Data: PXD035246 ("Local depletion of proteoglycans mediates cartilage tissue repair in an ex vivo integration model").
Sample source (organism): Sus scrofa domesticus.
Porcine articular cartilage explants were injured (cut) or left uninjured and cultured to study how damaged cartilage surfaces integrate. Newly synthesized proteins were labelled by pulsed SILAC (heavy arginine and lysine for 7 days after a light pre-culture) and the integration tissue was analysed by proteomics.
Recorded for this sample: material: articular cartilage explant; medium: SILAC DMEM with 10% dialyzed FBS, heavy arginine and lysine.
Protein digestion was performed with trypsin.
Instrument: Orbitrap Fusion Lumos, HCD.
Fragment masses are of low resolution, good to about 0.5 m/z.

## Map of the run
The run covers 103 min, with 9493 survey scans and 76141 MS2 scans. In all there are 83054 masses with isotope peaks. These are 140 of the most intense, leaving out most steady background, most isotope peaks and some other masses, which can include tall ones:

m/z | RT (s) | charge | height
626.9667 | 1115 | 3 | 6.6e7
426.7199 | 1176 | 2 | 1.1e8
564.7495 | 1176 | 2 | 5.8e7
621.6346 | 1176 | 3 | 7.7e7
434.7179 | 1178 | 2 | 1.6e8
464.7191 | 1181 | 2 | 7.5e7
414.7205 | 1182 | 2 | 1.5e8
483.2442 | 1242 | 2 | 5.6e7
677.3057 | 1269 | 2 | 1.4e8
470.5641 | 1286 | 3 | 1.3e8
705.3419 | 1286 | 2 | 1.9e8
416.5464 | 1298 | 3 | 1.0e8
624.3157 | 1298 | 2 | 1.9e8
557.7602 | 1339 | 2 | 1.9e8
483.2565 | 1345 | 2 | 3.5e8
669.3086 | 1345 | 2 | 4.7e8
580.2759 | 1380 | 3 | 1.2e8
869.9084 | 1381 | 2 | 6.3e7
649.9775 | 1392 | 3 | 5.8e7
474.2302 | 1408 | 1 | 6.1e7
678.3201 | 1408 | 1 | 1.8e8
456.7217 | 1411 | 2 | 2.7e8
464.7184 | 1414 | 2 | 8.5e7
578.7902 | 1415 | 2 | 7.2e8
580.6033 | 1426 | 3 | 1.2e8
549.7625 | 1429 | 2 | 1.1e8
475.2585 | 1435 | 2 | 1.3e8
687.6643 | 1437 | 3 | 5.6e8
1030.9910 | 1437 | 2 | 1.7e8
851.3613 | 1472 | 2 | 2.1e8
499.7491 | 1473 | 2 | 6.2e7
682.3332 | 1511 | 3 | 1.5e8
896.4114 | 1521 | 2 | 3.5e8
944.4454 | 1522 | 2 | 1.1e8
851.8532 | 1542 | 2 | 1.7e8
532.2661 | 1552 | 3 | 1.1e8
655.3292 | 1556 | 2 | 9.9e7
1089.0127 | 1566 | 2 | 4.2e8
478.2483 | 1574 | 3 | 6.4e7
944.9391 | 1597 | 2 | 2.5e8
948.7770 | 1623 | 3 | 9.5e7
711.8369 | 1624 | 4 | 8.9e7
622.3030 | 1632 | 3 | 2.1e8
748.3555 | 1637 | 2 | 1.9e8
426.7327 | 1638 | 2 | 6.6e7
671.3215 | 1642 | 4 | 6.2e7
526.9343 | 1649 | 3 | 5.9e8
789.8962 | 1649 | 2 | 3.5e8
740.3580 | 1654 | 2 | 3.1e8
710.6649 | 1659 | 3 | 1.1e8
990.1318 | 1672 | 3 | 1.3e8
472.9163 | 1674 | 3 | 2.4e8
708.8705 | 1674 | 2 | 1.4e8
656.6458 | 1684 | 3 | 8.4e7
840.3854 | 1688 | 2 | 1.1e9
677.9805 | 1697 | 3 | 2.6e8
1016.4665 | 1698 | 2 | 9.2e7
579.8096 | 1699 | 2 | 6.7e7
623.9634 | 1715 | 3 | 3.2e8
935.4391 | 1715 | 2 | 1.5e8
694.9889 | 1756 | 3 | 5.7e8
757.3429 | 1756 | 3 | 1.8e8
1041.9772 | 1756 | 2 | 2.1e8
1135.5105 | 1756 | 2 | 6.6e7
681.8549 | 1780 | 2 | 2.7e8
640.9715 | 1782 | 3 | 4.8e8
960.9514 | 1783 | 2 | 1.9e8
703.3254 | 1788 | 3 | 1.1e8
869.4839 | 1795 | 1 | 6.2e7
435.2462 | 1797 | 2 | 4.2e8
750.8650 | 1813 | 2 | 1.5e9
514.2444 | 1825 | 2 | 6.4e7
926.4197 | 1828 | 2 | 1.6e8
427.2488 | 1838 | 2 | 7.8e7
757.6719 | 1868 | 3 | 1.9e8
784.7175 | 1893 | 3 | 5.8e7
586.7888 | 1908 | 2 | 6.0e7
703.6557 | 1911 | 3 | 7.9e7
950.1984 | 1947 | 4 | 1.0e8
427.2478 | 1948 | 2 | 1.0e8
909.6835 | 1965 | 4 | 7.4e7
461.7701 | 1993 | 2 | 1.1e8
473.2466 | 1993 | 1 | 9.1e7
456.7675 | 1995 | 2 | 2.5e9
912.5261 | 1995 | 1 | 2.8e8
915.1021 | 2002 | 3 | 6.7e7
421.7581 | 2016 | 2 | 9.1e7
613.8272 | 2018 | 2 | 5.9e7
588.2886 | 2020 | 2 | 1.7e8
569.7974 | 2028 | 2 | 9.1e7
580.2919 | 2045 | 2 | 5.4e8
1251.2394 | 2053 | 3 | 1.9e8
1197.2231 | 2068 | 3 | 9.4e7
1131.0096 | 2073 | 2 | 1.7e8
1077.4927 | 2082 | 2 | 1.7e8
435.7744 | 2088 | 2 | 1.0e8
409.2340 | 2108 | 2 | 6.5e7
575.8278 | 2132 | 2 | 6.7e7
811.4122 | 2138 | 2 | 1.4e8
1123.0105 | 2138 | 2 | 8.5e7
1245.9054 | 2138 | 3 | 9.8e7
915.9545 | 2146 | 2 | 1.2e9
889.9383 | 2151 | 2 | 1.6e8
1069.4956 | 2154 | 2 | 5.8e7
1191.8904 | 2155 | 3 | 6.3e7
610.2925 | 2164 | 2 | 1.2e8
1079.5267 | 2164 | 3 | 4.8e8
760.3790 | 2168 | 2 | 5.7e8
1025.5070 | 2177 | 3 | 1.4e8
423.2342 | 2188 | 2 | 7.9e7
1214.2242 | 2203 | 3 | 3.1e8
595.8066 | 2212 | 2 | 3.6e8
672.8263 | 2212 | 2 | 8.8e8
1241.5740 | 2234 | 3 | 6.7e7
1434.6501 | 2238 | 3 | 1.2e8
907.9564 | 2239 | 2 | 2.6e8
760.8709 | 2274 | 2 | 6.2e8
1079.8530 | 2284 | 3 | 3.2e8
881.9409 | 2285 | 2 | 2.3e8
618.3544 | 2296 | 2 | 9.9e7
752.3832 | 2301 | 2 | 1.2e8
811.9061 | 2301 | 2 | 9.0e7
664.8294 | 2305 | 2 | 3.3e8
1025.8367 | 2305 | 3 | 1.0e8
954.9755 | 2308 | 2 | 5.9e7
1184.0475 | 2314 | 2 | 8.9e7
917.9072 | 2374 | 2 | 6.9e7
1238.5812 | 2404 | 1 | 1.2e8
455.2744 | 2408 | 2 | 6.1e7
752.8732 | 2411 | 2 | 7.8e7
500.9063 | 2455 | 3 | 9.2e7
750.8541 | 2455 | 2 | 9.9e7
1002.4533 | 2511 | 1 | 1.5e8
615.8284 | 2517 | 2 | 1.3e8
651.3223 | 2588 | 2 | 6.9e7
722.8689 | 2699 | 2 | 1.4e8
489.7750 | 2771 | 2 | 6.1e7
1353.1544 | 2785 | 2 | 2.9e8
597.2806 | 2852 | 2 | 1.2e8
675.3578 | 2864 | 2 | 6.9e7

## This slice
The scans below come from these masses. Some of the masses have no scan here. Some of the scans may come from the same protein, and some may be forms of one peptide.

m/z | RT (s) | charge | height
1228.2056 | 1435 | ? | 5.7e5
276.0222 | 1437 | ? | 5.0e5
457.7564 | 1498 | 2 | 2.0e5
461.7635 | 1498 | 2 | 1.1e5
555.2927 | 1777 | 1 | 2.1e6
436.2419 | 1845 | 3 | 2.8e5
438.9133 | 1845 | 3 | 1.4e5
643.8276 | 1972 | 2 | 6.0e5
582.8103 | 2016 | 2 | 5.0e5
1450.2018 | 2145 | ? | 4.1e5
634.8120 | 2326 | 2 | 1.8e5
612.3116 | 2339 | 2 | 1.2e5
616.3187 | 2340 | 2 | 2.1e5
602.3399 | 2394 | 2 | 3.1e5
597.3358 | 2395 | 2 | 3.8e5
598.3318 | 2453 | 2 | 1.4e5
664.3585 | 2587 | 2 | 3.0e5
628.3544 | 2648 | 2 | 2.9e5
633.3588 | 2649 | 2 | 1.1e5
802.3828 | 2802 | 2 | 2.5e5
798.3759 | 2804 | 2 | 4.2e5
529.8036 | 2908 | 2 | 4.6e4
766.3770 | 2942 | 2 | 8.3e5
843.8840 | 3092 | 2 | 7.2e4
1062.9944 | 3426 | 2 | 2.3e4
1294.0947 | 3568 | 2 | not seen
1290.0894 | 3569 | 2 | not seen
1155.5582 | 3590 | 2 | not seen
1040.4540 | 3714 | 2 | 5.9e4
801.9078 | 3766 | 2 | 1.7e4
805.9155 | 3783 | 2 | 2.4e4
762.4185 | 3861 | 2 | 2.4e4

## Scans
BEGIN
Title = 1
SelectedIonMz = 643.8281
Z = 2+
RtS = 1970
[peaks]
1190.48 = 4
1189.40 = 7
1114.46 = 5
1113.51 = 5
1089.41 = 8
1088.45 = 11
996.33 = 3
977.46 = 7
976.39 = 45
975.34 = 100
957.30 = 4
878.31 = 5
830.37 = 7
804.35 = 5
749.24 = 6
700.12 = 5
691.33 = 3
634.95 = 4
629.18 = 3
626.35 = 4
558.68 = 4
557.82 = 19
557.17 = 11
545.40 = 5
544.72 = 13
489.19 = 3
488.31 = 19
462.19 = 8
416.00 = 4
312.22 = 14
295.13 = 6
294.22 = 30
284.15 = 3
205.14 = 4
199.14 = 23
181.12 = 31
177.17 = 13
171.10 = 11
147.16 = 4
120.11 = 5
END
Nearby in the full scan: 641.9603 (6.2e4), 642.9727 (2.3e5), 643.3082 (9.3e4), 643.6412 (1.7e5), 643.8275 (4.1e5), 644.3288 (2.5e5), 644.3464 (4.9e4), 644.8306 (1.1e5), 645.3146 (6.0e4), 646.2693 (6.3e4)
Putative IDs:
  PTLPEGTEDTVK	0.99
Source protein: Gelsolin (GSN, P20305)
Peak annotations: 147.16: y(1) | 171.10: a(2) | 181.12: b(2)-H2O | 199.14: b(2) | 284.15: a(3) | 294.22: b(3)-H2O | 312.22: b(3) | 462.19: y(4) | 488.31: y(9)^2 | 544.72: y(10)^2 | 634.95: precursor-H2O^2 | 749.24: y(7) | 878.31: y(8) | 957.30: y(9)-H2O | 975.34: y(9) | 976.39: y(9) M+1 | 1088.45: y(10) | 1089.41: y(10) M+1 | 1189.40: y(11) | 1190.48: y(11) M+1

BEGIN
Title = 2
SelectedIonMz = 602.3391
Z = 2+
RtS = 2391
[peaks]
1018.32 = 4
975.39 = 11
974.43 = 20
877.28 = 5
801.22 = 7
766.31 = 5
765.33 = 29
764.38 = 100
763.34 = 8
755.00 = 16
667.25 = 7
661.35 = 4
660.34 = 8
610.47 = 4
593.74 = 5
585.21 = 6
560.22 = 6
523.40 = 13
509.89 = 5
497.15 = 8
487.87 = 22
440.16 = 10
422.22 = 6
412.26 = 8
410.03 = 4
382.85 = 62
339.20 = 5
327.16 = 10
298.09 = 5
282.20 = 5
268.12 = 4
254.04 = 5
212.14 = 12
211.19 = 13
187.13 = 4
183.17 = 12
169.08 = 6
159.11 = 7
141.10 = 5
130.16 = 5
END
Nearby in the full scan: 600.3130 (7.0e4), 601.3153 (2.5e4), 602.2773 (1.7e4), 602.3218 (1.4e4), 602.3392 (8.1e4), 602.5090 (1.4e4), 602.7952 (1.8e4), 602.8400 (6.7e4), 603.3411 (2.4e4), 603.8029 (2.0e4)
Putative IDs:
  ASAPLPGLSAPGR(+10)	0.99
Source protein: Heat shock protein beta-6 (HSPB6, A0A4X1TIY7)
Peak annotations: 141.10: b(2)-H2O | 159.11: b(2) | 327.16: b(4) | 339.20: y(3) | 382.85: y(8)^2 | 410.03: y(4) | 412.26: a(5) | 422.22: b(5)-H2O | 440.16: b(5) | 487.87: y(10)^2 | 497.15: y(5) | 523.40: y(11)^2 | 667.25: y(7) | 764.38: y(8) | 765.33: y(8) M+1 | 974.43: y(10) | 975.39: y(10) M+1

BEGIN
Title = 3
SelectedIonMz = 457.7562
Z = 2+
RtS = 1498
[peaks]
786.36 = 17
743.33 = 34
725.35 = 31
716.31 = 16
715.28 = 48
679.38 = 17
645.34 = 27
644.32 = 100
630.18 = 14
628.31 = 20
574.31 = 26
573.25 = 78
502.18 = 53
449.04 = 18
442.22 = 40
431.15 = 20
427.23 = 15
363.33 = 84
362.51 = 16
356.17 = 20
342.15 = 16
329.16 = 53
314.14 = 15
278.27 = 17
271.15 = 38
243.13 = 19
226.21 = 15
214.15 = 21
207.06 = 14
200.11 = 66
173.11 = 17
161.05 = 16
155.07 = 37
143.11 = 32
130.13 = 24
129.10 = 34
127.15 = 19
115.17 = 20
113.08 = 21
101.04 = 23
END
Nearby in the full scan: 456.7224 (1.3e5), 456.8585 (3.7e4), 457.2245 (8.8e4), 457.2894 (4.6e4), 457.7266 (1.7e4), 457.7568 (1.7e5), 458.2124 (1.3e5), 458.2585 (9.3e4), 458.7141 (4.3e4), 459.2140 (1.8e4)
Putative IDs:
  GAAAAAAAAAAK	0.99
Source protein: Large ribosomal subunit protein eL14 (RPL14, A1XQU3)
Peak annotations: 101.04: a(2) | 129.10: b(2) | 200.11: b(3) | 243.13: a(4) | 271.15: b(4) | 314.14: a(5) | 342.15: b(5) | 431.15: y(5) | 502.18: y(6) | 573.25: y(7) | 574.31: y(7) M+1 | 644.32: y(8) | 645.34: y(8) M+1 | 679.38: b(10)-H2O | 715.28: y(9) | 716.31: y(9) M+1 | 786.36: y(10)

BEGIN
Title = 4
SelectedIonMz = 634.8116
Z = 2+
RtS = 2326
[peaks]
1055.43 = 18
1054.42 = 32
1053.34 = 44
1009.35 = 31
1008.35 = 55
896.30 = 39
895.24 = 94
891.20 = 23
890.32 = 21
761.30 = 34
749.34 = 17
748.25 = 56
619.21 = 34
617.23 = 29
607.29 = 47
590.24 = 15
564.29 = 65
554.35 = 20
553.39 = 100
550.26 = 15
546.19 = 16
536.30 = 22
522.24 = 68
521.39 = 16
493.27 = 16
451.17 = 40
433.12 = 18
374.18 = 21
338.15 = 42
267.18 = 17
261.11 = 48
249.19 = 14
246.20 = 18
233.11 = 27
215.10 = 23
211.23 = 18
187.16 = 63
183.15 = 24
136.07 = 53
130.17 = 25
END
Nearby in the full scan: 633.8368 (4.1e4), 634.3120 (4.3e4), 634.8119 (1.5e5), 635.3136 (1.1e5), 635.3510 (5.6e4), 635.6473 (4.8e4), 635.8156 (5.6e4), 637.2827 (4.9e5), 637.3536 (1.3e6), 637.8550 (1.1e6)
Putative IDs:
  YPLFEGQETGK	0.99
Source protein: Glycine--tRNA ligase (A0A480SFR1)
Peak annotations: 233.11: a(2) | 261.11: b(2) | 374.18: b(3) | 493.27: a(4) | 521.39: b(4) | 553.39: y(10)^2 | 619.21: y(6) | 748.25: y(7) | 749.34: y(7) M+1 | 895.24: y(8) | 896.30: y(8) M+1 | 1008.35: y(9) | 1009.35: y(9) M+1

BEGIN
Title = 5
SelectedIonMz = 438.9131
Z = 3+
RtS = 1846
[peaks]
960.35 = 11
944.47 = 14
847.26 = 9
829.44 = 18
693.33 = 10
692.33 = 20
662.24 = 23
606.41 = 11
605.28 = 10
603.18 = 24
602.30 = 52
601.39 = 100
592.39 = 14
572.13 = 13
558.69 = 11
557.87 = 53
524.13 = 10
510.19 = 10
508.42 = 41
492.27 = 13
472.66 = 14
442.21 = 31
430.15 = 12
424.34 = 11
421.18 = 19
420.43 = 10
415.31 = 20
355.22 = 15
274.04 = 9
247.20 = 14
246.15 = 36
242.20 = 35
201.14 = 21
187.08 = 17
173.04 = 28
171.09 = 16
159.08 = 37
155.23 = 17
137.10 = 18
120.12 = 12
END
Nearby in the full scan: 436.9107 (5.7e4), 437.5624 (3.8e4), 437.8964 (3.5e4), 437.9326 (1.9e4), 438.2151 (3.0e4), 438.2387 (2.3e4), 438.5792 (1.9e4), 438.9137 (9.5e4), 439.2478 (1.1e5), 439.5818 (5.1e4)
Putative IDs:
  LSVADHSLHLSK(+8)	0.99
Source protein: thioredoxin-dependent peroxiredoxin (PRDX4, A0A0B8RTC3)
Peak annotations: 137.10: y(1)-H2O | 155.23: y(1) | 173.04: a(2) | 201.14: b(2) | 242.20: y(2) | 355.22: y(3) | 415.31: y(7)^2 | 472.66: y(8)^2 | 492.27: y(4) | 508.42: y(9)^2 | 557.87: y(10)^2 | 592.39: y(11)-H2O^2 | 601.39: y(11)^2 | 605.28: y(5) or b(6)-H2O | 692.33: y(6) or b(7)-H2O | 829.44: y(7) | 944.47: y(8) | 960.35: b(9)

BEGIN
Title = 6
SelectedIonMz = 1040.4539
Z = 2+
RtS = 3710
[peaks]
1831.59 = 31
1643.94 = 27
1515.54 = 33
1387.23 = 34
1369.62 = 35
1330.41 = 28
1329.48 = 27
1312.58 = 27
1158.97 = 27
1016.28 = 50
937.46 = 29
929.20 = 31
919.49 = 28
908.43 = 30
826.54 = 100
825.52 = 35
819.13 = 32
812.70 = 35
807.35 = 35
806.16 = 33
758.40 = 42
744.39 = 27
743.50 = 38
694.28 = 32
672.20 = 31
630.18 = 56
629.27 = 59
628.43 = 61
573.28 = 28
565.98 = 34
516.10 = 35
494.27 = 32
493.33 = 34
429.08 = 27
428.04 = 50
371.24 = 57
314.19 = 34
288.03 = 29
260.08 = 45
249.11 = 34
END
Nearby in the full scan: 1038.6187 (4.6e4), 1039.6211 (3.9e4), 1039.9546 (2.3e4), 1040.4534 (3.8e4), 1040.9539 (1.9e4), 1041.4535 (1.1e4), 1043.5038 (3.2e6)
Putative IDs: none found

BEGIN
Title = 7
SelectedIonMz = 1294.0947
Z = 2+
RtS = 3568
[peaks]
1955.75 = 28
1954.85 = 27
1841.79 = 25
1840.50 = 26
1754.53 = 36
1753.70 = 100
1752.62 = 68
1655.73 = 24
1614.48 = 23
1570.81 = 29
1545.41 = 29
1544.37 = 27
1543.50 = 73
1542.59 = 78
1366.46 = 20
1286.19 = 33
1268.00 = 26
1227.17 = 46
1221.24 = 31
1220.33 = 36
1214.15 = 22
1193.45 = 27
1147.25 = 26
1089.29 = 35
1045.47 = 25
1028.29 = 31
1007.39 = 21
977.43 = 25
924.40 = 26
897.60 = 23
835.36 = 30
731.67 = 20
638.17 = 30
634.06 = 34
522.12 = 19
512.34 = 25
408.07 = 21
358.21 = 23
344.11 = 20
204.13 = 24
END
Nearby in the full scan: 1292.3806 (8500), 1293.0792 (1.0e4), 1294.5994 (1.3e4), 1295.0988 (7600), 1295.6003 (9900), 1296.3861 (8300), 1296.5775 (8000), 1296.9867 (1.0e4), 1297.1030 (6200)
Putative IDs:
  LDEYLNSPLPDEIDENSMEDIK(+8)	0.90
Source protein: Chloride intracellular channel protein (CLIC4, A0A0B8RZN4)
Peak annotations: 358.21: b(3) | 512.34: y(4) | 634.06: b(5) | 835.36: b(7) | 977.43: y(17)^2 | 1045.47: b(9) | 1542.59: y(13) | 1543.50: y(13) M+1 | 1655.73: y(14) | 1752.62: y(15)

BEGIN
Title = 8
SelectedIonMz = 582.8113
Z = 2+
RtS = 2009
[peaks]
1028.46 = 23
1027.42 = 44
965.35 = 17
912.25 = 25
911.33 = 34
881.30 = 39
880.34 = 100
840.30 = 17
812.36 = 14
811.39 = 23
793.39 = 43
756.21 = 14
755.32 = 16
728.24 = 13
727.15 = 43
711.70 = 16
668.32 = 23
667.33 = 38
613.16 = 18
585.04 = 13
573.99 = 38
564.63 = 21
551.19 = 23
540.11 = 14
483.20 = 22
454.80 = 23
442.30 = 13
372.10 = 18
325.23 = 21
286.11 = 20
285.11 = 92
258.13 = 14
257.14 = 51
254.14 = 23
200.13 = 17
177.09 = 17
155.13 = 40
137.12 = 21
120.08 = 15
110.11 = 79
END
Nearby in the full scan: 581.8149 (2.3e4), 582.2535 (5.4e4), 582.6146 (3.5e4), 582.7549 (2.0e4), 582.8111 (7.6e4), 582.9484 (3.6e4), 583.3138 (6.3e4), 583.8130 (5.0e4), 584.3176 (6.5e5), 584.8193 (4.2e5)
Putative IDs:
  HFSPEEIAVK(+8)	0.99
Source protein: Heat shock protein beta-6 (HSPB6, A0A4X1TIY7)
Peak annotations: 120.08: immonium F | 137.12: y(1)-H2O | 155.13: y(1) | 254.14: y(2) | 257.14: a(2) | 285.11: b(2) | 325.23: y(3) | 372.10: b(3) | 573.99: precursor-H2O^2 | 727.15: b(6) | 728.24: b(6) M+1 | 793.39: y(7) | 840.30: b(7) | 880.34: y(8) | 881.30: y(8) M+1 | 911.33: b(8) | 912.25: b(8) M+1 | 1027.42: y(9) | 1028.46: y(9) M+1

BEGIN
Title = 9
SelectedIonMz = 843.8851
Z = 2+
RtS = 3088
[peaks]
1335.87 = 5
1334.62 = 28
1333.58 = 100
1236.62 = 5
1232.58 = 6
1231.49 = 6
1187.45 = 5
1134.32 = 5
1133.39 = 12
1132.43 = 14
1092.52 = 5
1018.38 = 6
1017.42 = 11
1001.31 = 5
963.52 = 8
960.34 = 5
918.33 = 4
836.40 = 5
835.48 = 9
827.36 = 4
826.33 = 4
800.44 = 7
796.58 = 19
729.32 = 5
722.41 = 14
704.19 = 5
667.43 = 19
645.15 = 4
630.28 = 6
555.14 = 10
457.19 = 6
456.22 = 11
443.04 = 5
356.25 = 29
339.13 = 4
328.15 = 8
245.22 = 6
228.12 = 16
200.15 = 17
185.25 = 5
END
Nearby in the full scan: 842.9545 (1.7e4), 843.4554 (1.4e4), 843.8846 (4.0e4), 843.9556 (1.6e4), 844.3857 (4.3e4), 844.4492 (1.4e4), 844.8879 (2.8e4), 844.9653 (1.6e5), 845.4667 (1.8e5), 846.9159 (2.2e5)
Putative IDs:
  DPDQVDGPGLSYLSSH	0.90
Source protein: Gelsolin (GSN, P20305)
Peak annotations: 328.15: b(3) | 443.04: y(4) | 456.22: b(4) | 555.14: b(5) | 960.34: y(9) | 1017.42: y(10) | 1018.38: y(10) M+1 | 1132.43: y(11) | 1133.39: y(11) M+1 | 1231.49: y(12) | 1232.58: y(12) M+1

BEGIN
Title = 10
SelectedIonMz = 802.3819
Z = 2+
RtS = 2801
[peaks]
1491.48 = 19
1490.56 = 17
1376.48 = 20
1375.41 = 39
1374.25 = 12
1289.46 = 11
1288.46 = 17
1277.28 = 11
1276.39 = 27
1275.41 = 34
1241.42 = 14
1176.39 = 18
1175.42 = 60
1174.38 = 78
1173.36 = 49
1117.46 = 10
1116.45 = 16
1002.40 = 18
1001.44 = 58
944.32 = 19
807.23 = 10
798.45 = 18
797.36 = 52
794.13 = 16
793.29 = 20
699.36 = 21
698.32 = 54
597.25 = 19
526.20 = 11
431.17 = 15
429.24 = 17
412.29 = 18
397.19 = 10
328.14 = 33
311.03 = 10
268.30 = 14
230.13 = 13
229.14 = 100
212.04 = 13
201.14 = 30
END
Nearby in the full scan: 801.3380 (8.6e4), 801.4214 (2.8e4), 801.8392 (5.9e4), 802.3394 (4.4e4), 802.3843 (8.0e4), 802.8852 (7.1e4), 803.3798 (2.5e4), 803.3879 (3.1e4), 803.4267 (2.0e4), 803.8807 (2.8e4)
Putative IDs:
  IDSDGDGFVTAEELK(+8)	0.99
Source protein: Reticulocalbin-1 (RCN1, A0A4X1SU18)
Peak annotations: 201.14: a(2) | 212.04: b(2)-NH3 | 229.14: b(2) | 268.30: y(2) | 397.19: y(3) | 431.17: b(4) | 526.20: y(4) | 597.25: y(5) | 698.32: y(6) | 699.36: y(6) M+1 | 793.29: precursor-H2O^2 | 797.36: y(7) | 798.45: y(7) M+1 | 807.23: b(8) | 944.32: y(8) | 1001.44: y(9) | 1002.40: y(9) M+1 | 1116.45: y(10) | 1117.46: y(10) M+1 | 1173.36: y(11) | 1288.46: y(12) | 1289.46: y(12) M+1 | 1375.41: y(13) | 1376.48: y(13) M+1 | 1490.56: y(14) | 1491.48: y(14) M+1

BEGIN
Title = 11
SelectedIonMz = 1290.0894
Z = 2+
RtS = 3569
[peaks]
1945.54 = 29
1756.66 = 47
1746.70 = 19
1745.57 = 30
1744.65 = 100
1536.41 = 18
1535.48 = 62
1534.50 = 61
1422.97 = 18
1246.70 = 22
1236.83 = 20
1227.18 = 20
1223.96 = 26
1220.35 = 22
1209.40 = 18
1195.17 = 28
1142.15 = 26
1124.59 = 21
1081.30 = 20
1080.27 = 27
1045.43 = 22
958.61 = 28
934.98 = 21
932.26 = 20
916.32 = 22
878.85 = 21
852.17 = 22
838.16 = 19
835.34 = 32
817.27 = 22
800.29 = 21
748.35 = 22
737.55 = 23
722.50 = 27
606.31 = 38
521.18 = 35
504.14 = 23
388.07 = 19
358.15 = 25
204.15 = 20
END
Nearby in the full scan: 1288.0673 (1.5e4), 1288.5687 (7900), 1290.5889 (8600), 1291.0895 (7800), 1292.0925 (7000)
Against scan 7, this peptide measures about 8.01 Da lighter. Shared peaks include that scan's b(3), b(7) and b(9). Shifted by that mass: scan 7's y(4) to 504.14, y(13) to 1534.50, y(15) to 1744.65.
Putative IDs:
  LDEYLNSPLPDEIDENSMEDIK	0.99
Source protein: Chloride intracellular channel protein (CLIC4, A0A0B8RZN4)
Peak annotations: 358.15: b(3) | 504.14: y(4) | 521.18: b(4) | 606.31: a(5) | 722.50: y(6) | 748.35: b(6) | 817.27: b(7)-H2O | 835.34: b(7) | 916.32: y(16)^2 | 932.26: b(8) | 1045.43: b(9) | 1080.27: y(9) | 1081.30: y(9) M+1 | 1124.59: b(10)-H2O | 1534.50: y(13) | 1535.48: y(13) M+1 | 1744.65: y(15) | 1745.57: y(15) M+1 | 1945.54: y(17)

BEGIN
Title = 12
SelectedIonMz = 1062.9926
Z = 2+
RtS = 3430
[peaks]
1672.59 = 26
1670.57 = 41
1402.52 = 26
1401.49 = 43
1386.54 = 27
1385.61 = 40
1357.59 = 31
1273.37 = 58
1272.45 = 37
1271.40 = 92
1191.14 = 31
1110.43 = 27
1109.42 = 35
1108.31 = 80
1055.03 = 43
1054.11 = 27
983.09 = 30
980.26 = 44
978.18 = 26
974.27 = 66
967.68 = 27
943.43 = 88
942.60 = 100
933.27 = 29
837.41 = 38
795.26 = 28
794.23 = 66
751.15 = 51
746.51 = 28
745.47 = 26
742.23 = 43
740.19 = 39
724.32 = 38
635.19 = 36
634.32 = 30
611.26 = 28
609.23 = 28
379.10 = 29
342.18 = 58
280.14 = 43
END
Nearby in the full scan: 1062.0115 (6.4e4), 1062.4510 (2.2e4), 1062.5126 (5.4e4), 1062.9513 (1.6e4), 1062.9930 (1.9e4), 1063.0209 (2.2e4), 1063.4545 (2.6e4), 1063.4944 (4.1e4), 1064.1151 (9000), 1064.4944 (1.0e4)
Putative IDs:
  ILDLGNDIYQWC(cam)GSNSNR	0.90
Source protein: Gelsolin (GSN, P20305)
Peak annotations: 342.18: b(3) | 609.23: b(6)-NH3 | 634.32: y(6) | 724.32: b(7)-NH3 | 794.23: y(7) | 795.26: y(7) M+1 | 837.41: b(8)-NH3 | 980.26: y(8) | 1054.11: precursor-H2O^2 | 1108.31: y(9) | 1109.42: y(9) M+1 | 1271.40: y(10) | 1272.45: y(10) M+1 | 1670.57: y(14)

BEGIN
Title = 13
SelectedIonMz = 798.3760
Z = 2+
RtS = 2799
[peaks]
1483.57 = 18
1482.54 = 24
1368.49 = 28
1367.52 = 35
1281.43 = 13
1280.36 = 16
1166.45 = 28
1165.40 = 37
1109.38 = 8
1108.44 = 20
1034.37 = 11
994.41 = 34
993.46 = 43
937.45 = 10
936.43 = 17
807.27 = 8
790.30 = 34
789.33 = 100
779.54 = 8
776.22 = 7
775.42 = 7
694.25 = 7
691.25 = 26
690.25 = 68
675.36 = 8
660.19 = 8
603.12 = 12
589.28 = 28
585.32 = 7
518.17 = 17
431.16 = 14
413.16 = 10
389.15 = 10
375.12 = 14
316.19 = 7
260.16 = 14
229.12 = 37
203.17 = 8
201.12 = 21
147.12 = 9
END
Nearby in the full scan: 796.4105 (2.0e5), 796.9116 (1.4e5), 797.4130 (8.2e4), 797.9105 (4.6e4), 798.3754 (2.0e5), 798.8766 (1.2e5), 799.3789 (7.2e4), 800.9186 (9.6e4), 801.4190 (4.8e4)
Compared with scan 10, this peptide measures about 8.01 Da lighter. Recurring here: scan 10's b(2), b(4) and b(8). Moved by the same mass: scan 10's y(2) to 260.16, y(3) to 389.15, y(4) to 518.17, y(5) to 589.28, y(6) to 690.25.
Putative IDs:
  IDSDGDGFVTAEELK	0.99
Source protein: Reticulocalbin-1 (RCN1, A0A4X1SU18)
Peak annotations: 147.12: y(1) | 201.12: a(2) | 229.12: b(2) | 260.16: y(2) | 316.19: b(3) | 389.15: y(3) | 413.16: b(4)-H2O | 431.16: b(4) | 518.17: y(4) | 589.28: y(5) | 603.12: b(6) | 660.19: b(7) | 675.36: y(13)-H2O^2 | 690.25: y(6) | 691.25: y(6) M+1 | 807.27: b(8) | 936.43: y(8) | 937.45: y(8) M+1 | 993.46: y(9) | 994.41: y(9) M+1 | 1108.44: y(10) | 1109.38: y(10) M+1 | 1165.40: y(11) | 1166.45: y(11) M+1 | 1280.36: y(12) | 1281.43: y(12) M+1 | 1367.52: y(13) | 1368.49: y(13) M+1 | 1482.54: y(14) | 1483.57: y(14) M+1

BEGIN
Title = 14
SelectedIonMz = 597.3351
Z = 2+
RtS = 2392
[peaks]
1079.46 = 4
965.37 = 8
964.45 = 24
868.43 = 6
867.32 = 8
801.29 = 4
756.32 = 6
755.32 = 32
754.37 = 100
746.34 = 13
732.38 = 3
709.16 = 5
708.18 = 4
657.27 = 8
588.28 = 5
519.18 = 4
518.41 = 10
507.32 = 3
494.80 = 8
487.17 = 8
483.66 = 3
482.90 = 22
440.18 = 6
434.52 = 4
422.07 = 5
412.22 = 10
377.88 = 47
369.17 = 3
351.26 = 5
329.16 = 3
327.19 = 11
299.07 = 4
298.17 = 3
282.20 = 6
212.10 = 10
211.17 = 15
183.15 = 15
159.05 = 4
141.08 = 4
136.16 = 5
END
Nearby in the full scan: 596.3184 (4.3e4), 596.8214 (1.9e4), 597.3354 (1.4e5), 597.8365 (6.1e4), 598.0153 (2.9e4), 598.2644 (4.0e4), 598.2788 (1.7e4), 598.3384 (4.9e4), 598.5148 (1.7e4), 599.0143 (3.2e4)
Relative to scan 2, the neutral mass is about 10.01 Da lighter. The peaks in common include scan 2's b(2), b(4) and b(5). Shifted by that mass, divided by the ion's charge: that scan's y(3) to 329.16, y(5) to 487.17, y(7) to 657.27, y(8) to 754.37, y(8)^2 to 377.88.
Putative IDs:
  ASAPLPGLSAPGR	0.99
Source protein: Heat shock protein beta-6 (HSPB6, A0A4X1TIY7)
Peak annotations: 141.08: b(2)-H2O | 159.05: b(2) | 299.07: a(4) | 327.19: b(4) | 329.16: y(3) | 377.88: y(8)^2 | 412.22: a(5) | 422.07: b(5)-H2O | 440.18: b(5) | 482.90: y(10)^2 | 487.17: y(5) | 518.41: y(11)^2 | 588.28: precursor-H2O^2 | 657.27: y(7) | 754.37: y(8) | 755.32: y(8) M+1 | 867.32: y(9) | 964.45: y(10) | 965.37: y(10) M+1

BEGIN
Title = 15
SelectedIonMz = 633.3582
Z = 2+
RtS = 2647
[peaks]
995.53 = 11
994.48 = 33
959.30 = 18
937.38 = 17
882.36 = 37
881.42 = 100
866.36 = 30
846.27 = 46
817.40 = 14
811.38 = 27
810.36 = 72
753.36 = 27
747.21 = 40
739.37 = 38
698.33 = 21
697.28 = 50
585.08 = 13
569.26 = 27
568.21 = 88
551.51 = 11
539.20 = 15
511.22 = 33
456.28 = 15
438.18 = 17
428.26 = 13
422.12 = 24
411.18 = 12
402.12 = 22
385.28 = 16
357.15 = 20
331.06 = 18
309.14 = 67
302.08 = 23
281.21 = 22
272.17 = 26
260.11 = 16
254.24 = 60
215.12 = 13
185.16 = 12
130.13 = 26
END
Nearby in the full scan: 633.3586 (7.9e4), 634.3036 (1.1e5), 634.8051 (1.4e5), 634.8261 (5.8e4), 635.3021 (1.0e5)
Putative IDs:
  GTLLALEGPGATR(+10)	0.99
Source protein: Thrombospondin-2 (THBS2, A0A8D1P4K7)
Peak annotations: 185.16: y(1) | 272.17: b(3) | 357.15: y(3) | 385.28: b(4) | 428.26: a(5) | 438.18: b(5)-H2O | 456.28: b(5) | 511.22: y(5) | 568.21: y(6) | 697.28: y(7) | 810.36: y(8) | 811.38: y(8) M+1 | 881.42: y(9) | 882.36: y(9) M+1 | 994.48: y(10) | 995.53: y(10) M+1

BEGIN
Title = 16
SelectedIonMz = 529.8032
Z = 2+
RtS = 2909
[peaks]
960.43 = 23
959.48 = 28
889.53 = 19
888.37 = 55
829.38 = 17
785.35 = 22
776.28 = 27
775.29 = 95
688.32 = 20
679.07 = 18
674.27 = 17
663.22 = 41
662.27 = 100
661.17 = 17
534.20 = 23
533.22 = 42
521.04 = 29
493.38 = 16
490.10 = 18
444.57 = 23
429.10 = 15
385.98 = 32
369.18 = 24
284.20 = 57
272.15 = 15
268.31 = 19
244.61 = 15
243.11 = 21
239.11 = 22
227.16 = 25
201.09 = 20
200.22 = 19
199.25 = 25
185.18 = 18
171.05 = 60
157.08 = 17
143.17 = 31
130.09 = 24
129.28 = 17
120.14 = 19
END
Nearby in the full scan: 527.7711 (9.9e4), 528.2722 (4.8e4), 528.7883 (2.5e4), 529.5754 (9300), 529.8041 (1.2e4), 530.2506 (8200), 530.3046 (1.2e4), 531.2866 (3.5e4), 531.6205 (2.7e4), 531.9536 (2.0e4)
Putative IDs:
  QAC(cam)R(+10)K(+8)IEK(+8)	0.45
  GLLTQENRK	0.05
Source protein: Thrombospondin-2 (THBS2, A0A8D1P4K7), if the peptide is right
Peak annotations, assuming the first: 284.20: y(2) | 521.04: precursor-H2O^2 | 533.22: y(4) | 662.27: b(5) | 663.22: b(5) M+1 | 775.29: b(6) | 776.28: b(6) M+1

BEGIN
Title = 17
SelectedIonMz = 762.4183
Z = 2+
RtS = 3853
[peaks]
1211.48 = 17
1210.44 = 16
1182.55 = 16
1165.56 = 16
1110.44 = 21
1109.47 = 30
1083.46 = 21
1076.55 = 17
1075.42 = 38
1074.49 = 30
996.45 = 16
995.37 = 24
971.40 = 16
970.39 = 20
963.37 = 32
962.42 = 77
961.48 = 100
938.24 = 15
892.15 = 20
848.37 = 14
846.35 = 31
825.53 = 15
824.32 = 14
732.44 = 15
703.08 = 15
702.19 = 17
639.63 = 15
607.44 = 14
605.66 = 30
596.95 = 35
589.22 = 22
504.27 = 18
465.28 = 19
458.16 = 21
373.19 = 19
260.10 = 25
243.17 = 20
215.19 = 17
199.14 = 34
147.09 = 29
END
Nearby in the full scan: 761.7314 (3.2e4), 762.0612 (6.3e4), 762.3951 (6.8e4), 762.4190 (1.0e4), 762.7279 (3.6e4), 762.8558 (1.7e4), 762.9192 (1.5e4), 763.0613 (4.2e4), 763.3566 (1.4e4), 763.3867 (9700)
Putative IDs:
  EIVVLETLEDIDK(+8)	0.50
Source protein: Reticulocalbin-1 (RCN1, A0A4X1SU18), if the peptide is right
Peak annotations: 215.19: a(2) | 243.17: b(2) | 824.32: y(7)-NH3 | 970.39: y(8) | 1083.46: y(9) | 1165.56: y(10)-NH3 | 1182.55: y(10)

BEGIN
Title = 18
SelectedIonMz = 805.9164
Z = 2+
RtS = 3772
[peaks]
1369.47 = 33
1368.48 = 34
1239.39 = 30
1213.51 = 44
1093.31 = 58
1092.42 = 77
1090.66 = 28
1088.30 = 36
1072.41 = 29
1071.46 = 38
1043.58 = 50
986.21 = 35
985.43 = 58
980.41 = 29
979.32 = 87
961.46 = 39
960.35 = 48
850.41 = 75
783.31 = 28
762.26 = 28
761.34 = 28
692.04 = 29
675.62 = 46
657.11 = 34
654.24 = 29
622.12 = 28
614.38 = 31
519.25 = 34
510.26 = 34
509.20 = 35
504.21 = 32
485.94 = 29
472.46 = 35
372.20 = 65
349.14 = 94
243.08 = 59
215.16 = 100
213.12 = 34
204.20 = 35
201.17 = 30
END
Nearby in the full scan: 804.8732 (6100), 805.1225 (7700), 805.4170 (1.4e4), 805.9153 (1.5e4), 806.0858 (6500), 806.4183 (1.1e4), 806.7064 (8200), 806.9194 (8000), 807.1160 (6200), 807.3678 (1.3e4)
Putative IDs:
  IEEFLEEVLC(cam)PPK(+8)	0.99
Source protein: Chloride intracellular channel protein (CLIC4, A0A0B8RZN4)
Peak annotations: 215.16: a(2) | 243.08: b(2) | 349.14: y(3) | 372.20: b(3) | 509.20: y(4) | 519.25: b(4) | 614.38: b(5)-H2O | 622.12: y(5) | 761.34: b(6) | 850.41: y(7) | 979.32: y(8) | 980.41: y(8) M+1 | 1092.42: y(9) | 1093.31: y(9) M+1 | 1239.39: y(10) | 1368.48: y(11) | 1369.47: y(11) M+1

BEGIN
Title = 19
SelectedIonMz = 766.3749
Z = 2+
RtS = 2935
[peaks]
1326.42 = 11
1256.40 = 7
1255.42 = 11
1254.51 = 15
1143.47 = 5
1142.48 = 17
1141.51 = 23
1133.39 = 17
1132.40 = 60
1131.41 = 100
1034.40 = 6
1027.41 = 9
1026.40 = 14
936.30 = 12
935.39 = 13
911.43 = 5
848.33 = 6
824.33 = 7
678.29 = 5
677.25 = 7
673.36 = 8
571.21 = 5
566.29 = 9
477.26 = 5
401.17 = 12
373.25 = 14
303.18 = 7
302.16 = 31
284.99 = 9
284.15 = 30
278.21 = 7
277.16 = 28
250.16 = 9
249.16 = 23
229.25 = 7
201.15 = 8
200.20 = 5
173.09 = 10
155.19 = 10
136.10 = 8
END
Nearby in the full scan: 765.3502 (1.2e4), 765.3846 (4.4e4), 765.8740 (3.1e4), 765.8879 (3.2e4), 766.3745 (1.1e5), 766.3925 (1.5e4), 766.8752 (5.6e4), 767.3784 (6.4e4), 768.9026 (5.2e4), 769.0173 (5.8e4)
Putative IDs:
  ATEVPVSWESFNR(+10)	0.99
Source protein: Gelsolin (GSN, P20305)
Peak annotations: 155.19: b(2)-H2O | 173.09: b(2) | 284.15: b(3)-H2O | 302.16: b(3) | 373.25: a(4) | 401.17: b(4) | 566.29: y(9)^2 | 848.33: y(6) | 935.39: y(7) | 1034.40: y(8) | 1131.41: y(9) | 1132.40: y(9) M+1

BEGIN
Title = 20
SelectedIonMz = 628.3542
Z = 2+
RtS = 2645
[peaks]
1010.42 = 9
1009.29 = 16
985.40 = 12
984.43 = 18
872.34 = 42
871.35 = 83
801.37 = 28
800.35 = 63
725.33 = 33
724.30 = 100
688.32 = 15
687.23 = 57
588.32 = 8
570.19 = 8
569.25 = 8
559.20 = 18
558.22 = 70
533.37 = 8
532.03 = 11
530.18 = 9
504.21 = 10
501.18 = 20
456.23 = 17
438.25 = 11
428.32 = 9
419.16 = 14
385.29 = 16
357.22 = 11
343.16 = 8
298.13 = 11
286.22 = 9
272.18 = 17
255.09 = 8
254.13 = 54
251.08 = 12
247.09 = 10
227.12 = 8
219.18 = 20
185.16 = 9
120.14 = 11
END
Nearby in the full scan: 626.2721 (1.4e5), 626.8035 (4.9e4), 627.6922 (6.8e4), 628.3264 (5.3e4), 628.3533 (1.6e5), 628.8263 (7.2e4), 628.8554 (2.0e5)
Relative to scan 15, this peptide measures about 10.01 Da lighter. Shared peaks include that scan's b(3), b(4) and b(5). Moved by the same mass: that scan's y(5) to 501.18, y(6) to 558.22, y(7) to 687.23, y(8) to 800.35, y(9) to 871.35.
Putative IDs:
  GTLLALEGPGATR	0.99
Source protein: Thrombospondin-2 (THBS2, A0A8D1P4K7)
Peak annotations: 254.13: b(3)-H2O | 272.18: b(3) | 357.22: a(4) | 385.29: b(4) | 438.25: b(5)-H2O | 456.23: b(5) | 501.18: y(5) | 558.22: y(6) | 559.20: y(6) M+1 | 569.25: b(6) | 687.23: y(7) | 688.32: y(7) M+1 | 800.35: y(8) | 801.37: y(8) M+1 | 871.35: y(9) | 872.34: y(9) M+1 | 984.43: y(10) | 985.40: y(10) M+1

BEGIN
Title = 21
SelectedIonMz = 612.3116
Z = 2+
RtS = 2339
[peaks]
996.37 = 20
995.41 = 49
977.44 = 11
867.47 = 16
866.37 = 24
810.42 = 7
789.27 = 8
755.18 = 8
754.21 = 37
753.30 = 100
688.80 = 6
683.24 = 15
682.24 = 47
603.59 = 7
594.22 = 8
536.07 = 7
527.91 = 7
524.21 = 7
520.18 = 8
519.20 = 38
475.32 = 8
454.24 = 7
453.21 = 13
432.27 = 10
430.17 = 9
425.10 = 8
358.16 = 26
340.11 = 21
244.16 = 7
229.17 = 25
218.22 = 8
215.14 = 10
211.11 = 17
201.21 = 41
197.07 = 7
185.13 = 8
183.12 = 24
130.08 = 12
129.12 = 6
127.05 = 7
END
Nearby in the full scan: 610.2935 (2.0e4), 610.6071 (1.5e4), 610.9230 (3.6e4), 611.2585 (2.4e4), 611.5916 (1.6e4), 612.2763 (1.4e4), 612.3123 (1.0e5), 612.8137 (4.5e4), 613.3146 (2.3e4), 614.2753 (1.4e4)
Putative IDs:
  EVEIAYSDVAK	0.99
Source protein: Chloride intracellular channel protein (CLIC4, A0A0B8RZN4)
Peak annotations: 129.12: y(1)-H2O | 130.08: y(1)-NH3 | 201.21: a(2) | 211.11: b(2)-H2O | 218.22: y(2) | 229.17: b(2) | 340.11: b(3)-H2O | 358.16: b(3) | 432.27: y(4) | 453.21: b(4)-H2O | 519.20: y(5) | 520.18: y(5) M+1 | 524.21: b(5)-H2O | 682.24: y(6) | 683.24: y(6) M+1 | 753.30: y(7) | 754.21: y(7) M+1 | 866.37: y(8) | 867.47: y(8) M+1 | 977.44: y(9)-H2O | 995.41: y(9) | 996.37: y(9) M+1

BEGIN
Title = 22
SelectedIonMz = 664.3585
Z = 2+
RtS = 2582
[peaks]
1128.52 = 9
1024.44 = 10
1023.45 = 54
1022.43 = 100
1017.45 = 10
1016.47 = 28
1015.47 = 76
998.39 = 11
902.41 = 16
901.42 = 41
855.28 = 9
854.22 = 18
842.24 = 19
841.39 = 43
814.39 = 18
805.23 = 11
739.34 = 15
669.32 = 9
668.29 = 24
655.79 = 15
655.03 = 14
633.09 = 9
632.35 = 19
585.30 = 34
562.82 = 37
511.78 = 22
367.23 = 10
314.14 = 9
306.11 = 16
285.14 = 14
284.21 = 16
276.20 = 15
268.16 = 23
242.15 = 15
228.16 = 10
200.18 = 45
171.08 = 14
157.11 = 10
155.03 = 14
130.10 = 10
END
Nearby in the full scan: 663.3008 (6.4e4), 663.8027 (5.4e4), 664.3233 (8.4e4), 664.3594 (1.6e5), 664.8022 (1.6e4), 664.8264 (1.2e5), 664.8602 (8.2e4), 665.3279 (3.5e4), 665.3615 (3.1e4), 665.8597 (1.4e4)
Putative IDs:
  AGALNSNDAFVLK(+8)	0.99
Source protein: Gelsolin (GSN, P20305)
Peak annotations: 155.03: y(1) | 200.18: b(3) | 268.16: y(2) | 367.23: y(3) | 585.30: y(5) | 814.39: y(7) | 901.42: y(8) | 902.41: y(8) M+1 | 998.39: y(9)-NH3 | 1015.47: y(9) | 1016.47: y(9) M+1 | 1128.52: y(10)

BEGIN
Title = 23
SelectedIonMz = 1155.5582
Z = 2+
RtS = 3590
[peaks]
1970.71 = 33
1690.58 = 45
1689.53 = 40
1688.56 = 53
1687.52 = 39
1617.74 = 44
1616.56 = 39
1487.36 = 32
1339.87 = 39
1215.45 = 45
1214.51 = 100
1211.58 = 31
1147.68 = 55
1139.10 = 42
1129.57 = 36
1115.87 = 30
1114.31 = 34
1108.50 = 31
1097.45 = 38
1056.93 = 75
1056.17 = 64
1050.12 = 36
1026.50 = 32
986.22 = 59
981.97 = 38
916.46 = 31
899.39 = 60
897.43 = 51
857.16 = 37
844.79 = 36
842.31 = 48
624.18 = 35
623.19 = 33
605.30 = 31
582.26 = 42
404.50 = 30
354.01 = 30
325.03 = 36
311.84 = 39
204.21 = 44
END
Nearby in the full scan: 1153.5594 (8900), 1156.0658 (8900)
Putative IDs:
  AQPVQVAEGSEPDSFWEALGGK(+8)	0.60
Source protein: Gelsolin (GSN, P20305), if the peptide is right
Peak annotations: 582.26: y(6) | 605.30: b(6)-H2O | 623.19: b(6) | 844.79: y(16)^2 | 1056.17: y(20)^2 | 1214.51: y(11) | 1215.45: y(11) M+1 | 1487.36: y(14) | 1616.56: y(15) | 1617.74: y(15) M+1 | 1687.52: y(16)

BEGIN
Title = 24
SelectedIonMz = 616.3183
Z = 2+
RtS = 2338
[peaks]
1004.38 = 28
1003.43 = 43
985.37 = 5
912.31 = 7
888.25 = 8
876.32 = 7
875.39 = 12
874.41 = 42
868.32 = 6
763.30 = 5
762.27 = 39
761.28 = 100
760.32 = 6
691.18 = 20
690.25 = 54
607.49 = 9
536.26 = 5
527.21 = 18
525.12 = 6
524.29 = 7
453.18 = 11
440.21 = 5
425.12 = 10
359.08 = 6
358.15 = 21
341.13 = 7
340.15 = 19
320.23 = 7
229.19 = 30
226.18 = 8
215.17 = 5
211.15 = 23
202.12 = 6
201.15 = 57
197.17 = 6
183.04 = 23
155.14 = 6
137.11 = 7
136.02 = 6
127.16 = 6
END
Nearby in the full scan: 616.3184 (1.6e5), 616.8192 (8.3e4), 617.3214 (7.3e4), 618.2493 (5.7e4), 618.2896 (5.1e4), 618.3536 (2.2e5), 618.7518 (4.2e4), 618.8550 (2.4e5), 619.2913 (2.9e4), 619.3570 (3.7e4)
Against scan 21, this peptide measures about 8.01 Da heavier. The peaks in common include scan 21's b(2) and b(3). Shifted by that mass: scan 21's y(2) to 226.18, y(4) to 440.21, y(5) to 527.21, y(6) to 690.25, y(7) to 761.28.
Putative IDs:
  EVEIAYSDVAK(+8)	0.99
Source protein: Chloride intracellular channel protein (CLIC4, A0A0B8RZN4)
Peak annotations: 136.02: immonium Y | 137.11: y(1)-H2O | 155.14: y(1) | 201.15: a(2) | 211.15: b(2)-H2O | 226.18: y(2) | 229.19: b(2) | 340.15: b(3)-H2O | 358.15: b(3) | 359.08: b(3) M+1 | 440.21: y(4) | 453.18: b(4)-H2O | 524.29: b(5)-H2O | 527.21: y(5) | 607.49: precursor-H2O^2 | 690.25: y(6) | 691.18: y(6) M+1 | 761.28: y(7) | 762.27: y(7) M+1 | 874.41: y(8) | 875.39: y(8) M+1 | 985.37: y(9)-H2O | 1003.43: y(9) | 1004.38: y(9) M+1

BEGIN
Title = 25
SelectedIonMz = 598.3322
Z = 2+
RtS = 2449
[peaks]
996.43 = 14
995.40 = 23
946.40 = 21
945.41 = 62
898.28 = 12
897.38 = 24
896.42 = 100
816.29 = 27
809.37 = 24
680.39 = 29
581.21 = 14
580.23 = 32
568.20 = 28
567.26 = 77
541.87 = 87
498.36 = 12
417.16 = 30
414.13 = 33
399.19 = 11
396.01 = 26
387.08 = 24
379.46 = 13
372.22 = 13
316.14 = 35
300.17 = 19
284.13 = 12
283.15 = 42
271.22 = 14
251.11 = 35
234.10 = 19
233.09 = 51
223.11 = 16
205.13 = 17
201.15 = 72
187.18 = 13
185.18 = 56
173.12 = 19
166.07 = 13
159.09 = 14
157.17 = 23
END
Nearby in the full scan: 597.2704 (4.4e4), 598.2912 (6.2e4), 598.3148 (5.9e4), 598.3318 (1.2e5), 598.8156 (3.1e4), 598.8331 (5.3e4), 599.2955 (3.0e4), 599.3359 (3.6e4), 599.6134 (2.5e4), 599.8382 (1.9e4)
Putative IDs:
  AEVSELPSVVR(+10)	0.99
Source protein: Glycine--tRNA ligase (A0A480SFR1)
Peak annotations: 173.12: a(2) | 185.18: y(1) | 201.15: b(2) | 284.13: y(2) | 300.17: b(3) | 387.08: b(4) | 498.36: y(9)^2 | 567.26: y(5) | 568.20: y(5) M+1 | 680.39: y(6) | 809.37: y(7) | 896.42: y(8) | 897.38: y(8) M+1 | 995.40: y(9) | 996.43: y(9) M+1

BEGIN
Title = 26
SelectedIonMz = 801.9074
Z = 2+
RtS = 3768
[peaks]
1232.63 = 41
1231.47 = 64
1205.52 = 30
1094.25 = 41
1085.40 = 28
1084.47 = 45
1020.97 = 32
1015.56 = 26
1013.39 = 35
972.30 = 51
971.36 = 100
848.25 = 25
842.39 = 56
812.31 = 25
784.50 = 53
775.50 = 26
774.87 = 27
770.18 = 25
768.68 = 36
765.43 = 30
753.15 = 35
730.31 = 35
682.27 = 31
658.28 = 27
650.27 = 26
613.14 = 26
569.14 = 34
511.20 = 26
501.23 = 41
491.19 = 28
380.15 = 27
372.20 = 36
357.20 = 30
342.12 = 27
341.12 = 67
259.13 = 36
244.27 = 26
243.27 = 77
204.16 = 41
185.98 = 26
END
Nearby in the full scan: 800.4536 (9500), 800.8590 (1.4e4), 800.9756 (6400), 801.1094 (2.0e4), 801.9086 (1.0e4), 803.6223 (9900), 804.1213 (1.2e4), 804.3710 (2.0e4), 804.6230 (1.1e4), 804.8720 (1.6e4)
Compared with scan 18, this peptide measures about 8.02 Da lighter. The peaks in common include that scan's b(2) and b(3). Moved by the same mass: that scan's y(3) to 341.12, y(4) to 501.23, y(7) to 842.39, y(8) to 971.36, y(9) to 1084.47.
Putative IDs:
  IEEFLEEVLC(cam)PPK	0.99
Source protein: Chloride intracellular channel protein (CLIC4, A0A0B8RZN4)
Peak annotations: 243.27: b(2) | 341.12: y(3) | 357.20: y(6)^2 | 372.20: b(3) | 491.19: a(4) | 501.23: y(4) | 842.39: y(7) | 971.36: y(8) | 972.30: y(8) M+1 | 1084.47: y(9) | 1085.40: y(9) M+1 | 1231.47: y(10) | 1232.63: y(10) M+1

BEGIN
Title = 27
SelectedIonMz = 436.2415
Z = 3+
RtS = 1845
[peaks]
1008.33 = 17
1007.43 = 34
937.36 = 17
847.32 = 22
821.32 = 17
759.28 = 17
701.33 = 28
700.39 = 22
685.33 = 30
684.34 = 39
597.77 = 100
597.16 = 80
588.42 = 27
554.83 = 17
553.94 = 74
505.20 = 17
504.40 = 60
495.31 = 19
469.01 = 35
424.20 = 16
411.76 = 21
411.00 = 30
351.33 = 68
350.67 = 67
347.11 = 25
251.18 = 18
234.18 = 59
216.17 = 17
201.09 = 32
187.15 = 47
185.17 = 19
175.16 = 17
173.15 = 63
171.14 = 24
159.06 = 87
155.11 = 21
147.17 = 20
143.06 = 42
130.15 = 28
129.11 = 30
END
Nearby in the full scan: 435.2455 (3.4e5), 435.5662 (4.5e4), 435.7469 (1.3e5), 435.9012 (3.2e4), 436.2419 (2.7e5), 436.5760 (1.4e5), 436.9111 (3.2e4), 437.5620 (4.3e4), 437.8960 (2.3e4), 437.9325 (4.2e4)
Compared with scan 5, the neutral mass is about 8.01 Da lighter. The peaks in common include scan 5's b(2). Moved by the same mass, divided by the ion's charge: that scan's y(1) to 147.17, y(2) to 234.18, y(3) to 347.11, y(7) to 821.32, y(7)^2 to 411.00.
Putative IDs:
  LSVADHSLHLSK	0.99
Source protein: thioredoxin-dependent peroxiredoxin (PRDX4, A0A0B8RTC3)
Peak annotations: 129.11: y(1)-H2O | 147.17: y(1) | 173.15: a(2) | 201.09: b(2) | 216.17: y(2)-H2O | 234.18: y(2) | 347.11: y(3) | 411.00: y(7)^2 | 469.01: y(8)^2 | 495.31: y(9)-H2O^2 | 504.40: y(9)^2 | 553.94: y(10)^2 | 588.42: y(11)-H2O^2 | 597.77: y(11)^2 | 684.34: y(6) | 821.32: y(7) | 1007.43: y(9) | 1008.33: y(9) M+1

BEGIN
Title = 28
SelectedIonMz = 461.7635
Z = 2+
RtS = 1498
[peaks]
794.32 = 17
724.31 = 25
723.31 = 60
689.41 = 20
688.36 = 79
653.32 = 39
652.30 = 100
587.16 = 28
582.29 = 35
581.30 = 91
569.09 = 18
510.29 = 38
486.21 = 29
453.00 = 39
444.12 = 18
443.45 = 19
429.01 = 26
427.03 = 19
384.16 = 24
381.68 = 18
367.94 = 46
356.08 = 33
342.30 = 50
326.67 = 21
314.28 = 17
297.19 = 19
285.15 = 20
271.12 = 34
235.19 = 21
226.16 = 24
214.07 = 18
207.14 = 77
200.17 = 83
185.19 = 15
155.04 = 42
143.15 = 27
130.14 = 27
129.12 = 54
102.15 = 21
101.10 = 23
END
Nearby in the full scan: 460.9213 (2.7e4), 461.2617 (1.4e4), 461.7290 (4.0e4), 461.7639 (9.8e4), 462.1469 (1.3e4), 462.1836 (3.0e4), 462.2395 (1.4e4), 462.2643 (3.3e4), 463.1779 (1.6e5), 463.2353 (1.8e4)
Against scan 3, the neutral mass is about 8.01 Da heavier. Shared peaks include scan 3's b(2), b(3), b(4) and b(5). Shifted by that mass: scan 3's y(6) to 510.29, y(7) to 581.30, y(8) to 652.30, y(9) to 723.31, y(10) to 794.32.
Putative IDs:
  GAAAAAAAAAAK(+8)	0.99
Source protein: Large ribosomal subunit protein eL14 (RPL14, A1XQU3)
Peak annotations: 101.10: a(2) | 129.12: b(2) | 155.04: y(1) | 200.17: b(3) | 226.16: y(2) | 271.12: b(4) | 297.19: y(3) | 314.28: a(5) | 326.67: y(8)^2 | 342.30: b(5) | 367.94: y(4) | 453.00: precursor-H2O^2 | 510.29: y(6) | 581.30: y(7) | 582.29: y(7) M+1 | 652.30: y(8) | 653.32: y(8) M+1 | 723.31: y(9) | 724.31: y(9) M+1 | 794.32: y(10)

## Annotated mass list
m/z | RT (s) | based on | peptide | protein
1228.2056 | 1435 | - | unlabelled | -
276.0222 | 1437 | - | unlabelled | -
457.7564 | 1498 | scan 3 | GAAAAAAAAAAK | RPL14
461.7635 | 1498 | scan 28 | GAAAAAAAAAAK(+8) | RPL14
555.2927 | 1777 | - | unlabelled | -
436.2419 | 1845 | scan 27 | LSVADHSLHLSK | PRDX4
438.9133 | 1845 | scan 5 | LSVADHSLHLSK(+8) | PRDX4
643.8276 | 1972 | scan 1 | PTLPEGTEDTVK | GSN
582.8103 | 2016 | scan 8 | HFSPEEIAVK(+8) | HSPB6
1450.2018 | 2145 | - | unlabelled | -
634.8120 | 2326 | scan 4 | YPLFEGQETGK | Glycine--tRNA ligase (A0A480SFR1)
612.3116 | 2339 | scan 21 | EVEIAYSDVAK | CLIC4
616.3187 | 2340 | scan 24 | EVEIAYSDVAK(+8) | CLIC4
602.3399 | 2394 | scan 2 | ASAPLPGLSAPGR(+10) | HSPB6
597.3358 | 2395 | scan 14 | ASAPLPGLSAPGR | HSPB6
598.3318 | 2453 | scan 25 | AEVSELPSVVR(+10) | Glycine--tRNA ligase (A0A480SFR1)
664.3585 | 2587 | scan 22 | AGALNSNDAFVLK(+8) | GSN
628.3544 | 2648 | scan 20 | GTLLALEGPGATR | THBS2
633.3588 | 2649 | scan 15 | GTLLALEGPGATR(+10) | THBS2
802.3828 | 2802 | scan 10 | IDSDGDGFVTAEELK(+8) | RCN1
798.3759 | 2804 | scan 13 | IDSDGDGFVTAEELK | RCN1
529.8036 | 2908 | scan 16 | QAC(cam)R(+10)K(+8)IEK(+8) (only a guess) | THBS2, if the peptide is right
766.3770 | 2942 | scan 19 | ATEVPVSWESFNR(+10) | GSN
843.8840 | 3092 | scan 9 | DPDQVDGPGLSYLSSH | GSN
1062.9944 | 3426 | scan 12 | ILDLGNDIYQWC(cam)GSNSNR | GSN
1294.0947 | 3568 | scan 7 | LDEYLNSPLPDEIDENSMEDIK(+8) | CLIC4
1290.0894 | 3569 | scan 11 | LDEYLNSPLPDEIDENSMEDIK | CLIC4
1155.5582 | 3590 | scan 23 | AQPVQVAEGSEPDSFWEALGGK(+8) (uncertain) | GSN, if the peptide is right
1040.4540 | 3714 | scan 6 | unlabelled | -
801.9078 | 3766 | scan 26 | IEEFLEEVLC(cam)PPK | CLIC4
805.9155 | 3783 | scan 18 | IEEFLEEVLC(cam)PPK(+8) | CLIC4
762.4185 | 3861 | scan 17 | EIVVLETLEDIDK(+8) (uncertain) | RCN1, if the peptide is right

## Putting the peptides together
- Scans 1, 9, 12, 19 and 22: 5 peptides of Gelsolin (GSN, P20305). These scans cover residues 190-202, 207-224, 268-279, 388-403 and 575-587 of its 772 residues. Scan 23 may belong here too.
- Scans 2, 8 and 14: 2 peptides of Heat shock protein beta-6 (HSPB6, A0A4X1TIY7). These scans cover residues 15-27 and 82-91 of its 163 residues.
- Scans 4 and 25: 2 peptides of Glycine--tRNA ligase (A0A480SFR1). These scans cover residues 700-710 and 726-736 of its 754 residues.
- Scans 7, 11, 18, 21, 24 and 26: 3 peptides of Chloride intracellular channel protein (CLIC4, A0A0B8RZN4). These scans cover residues 91-103, 151-172 and 239-249 of its 253 residues.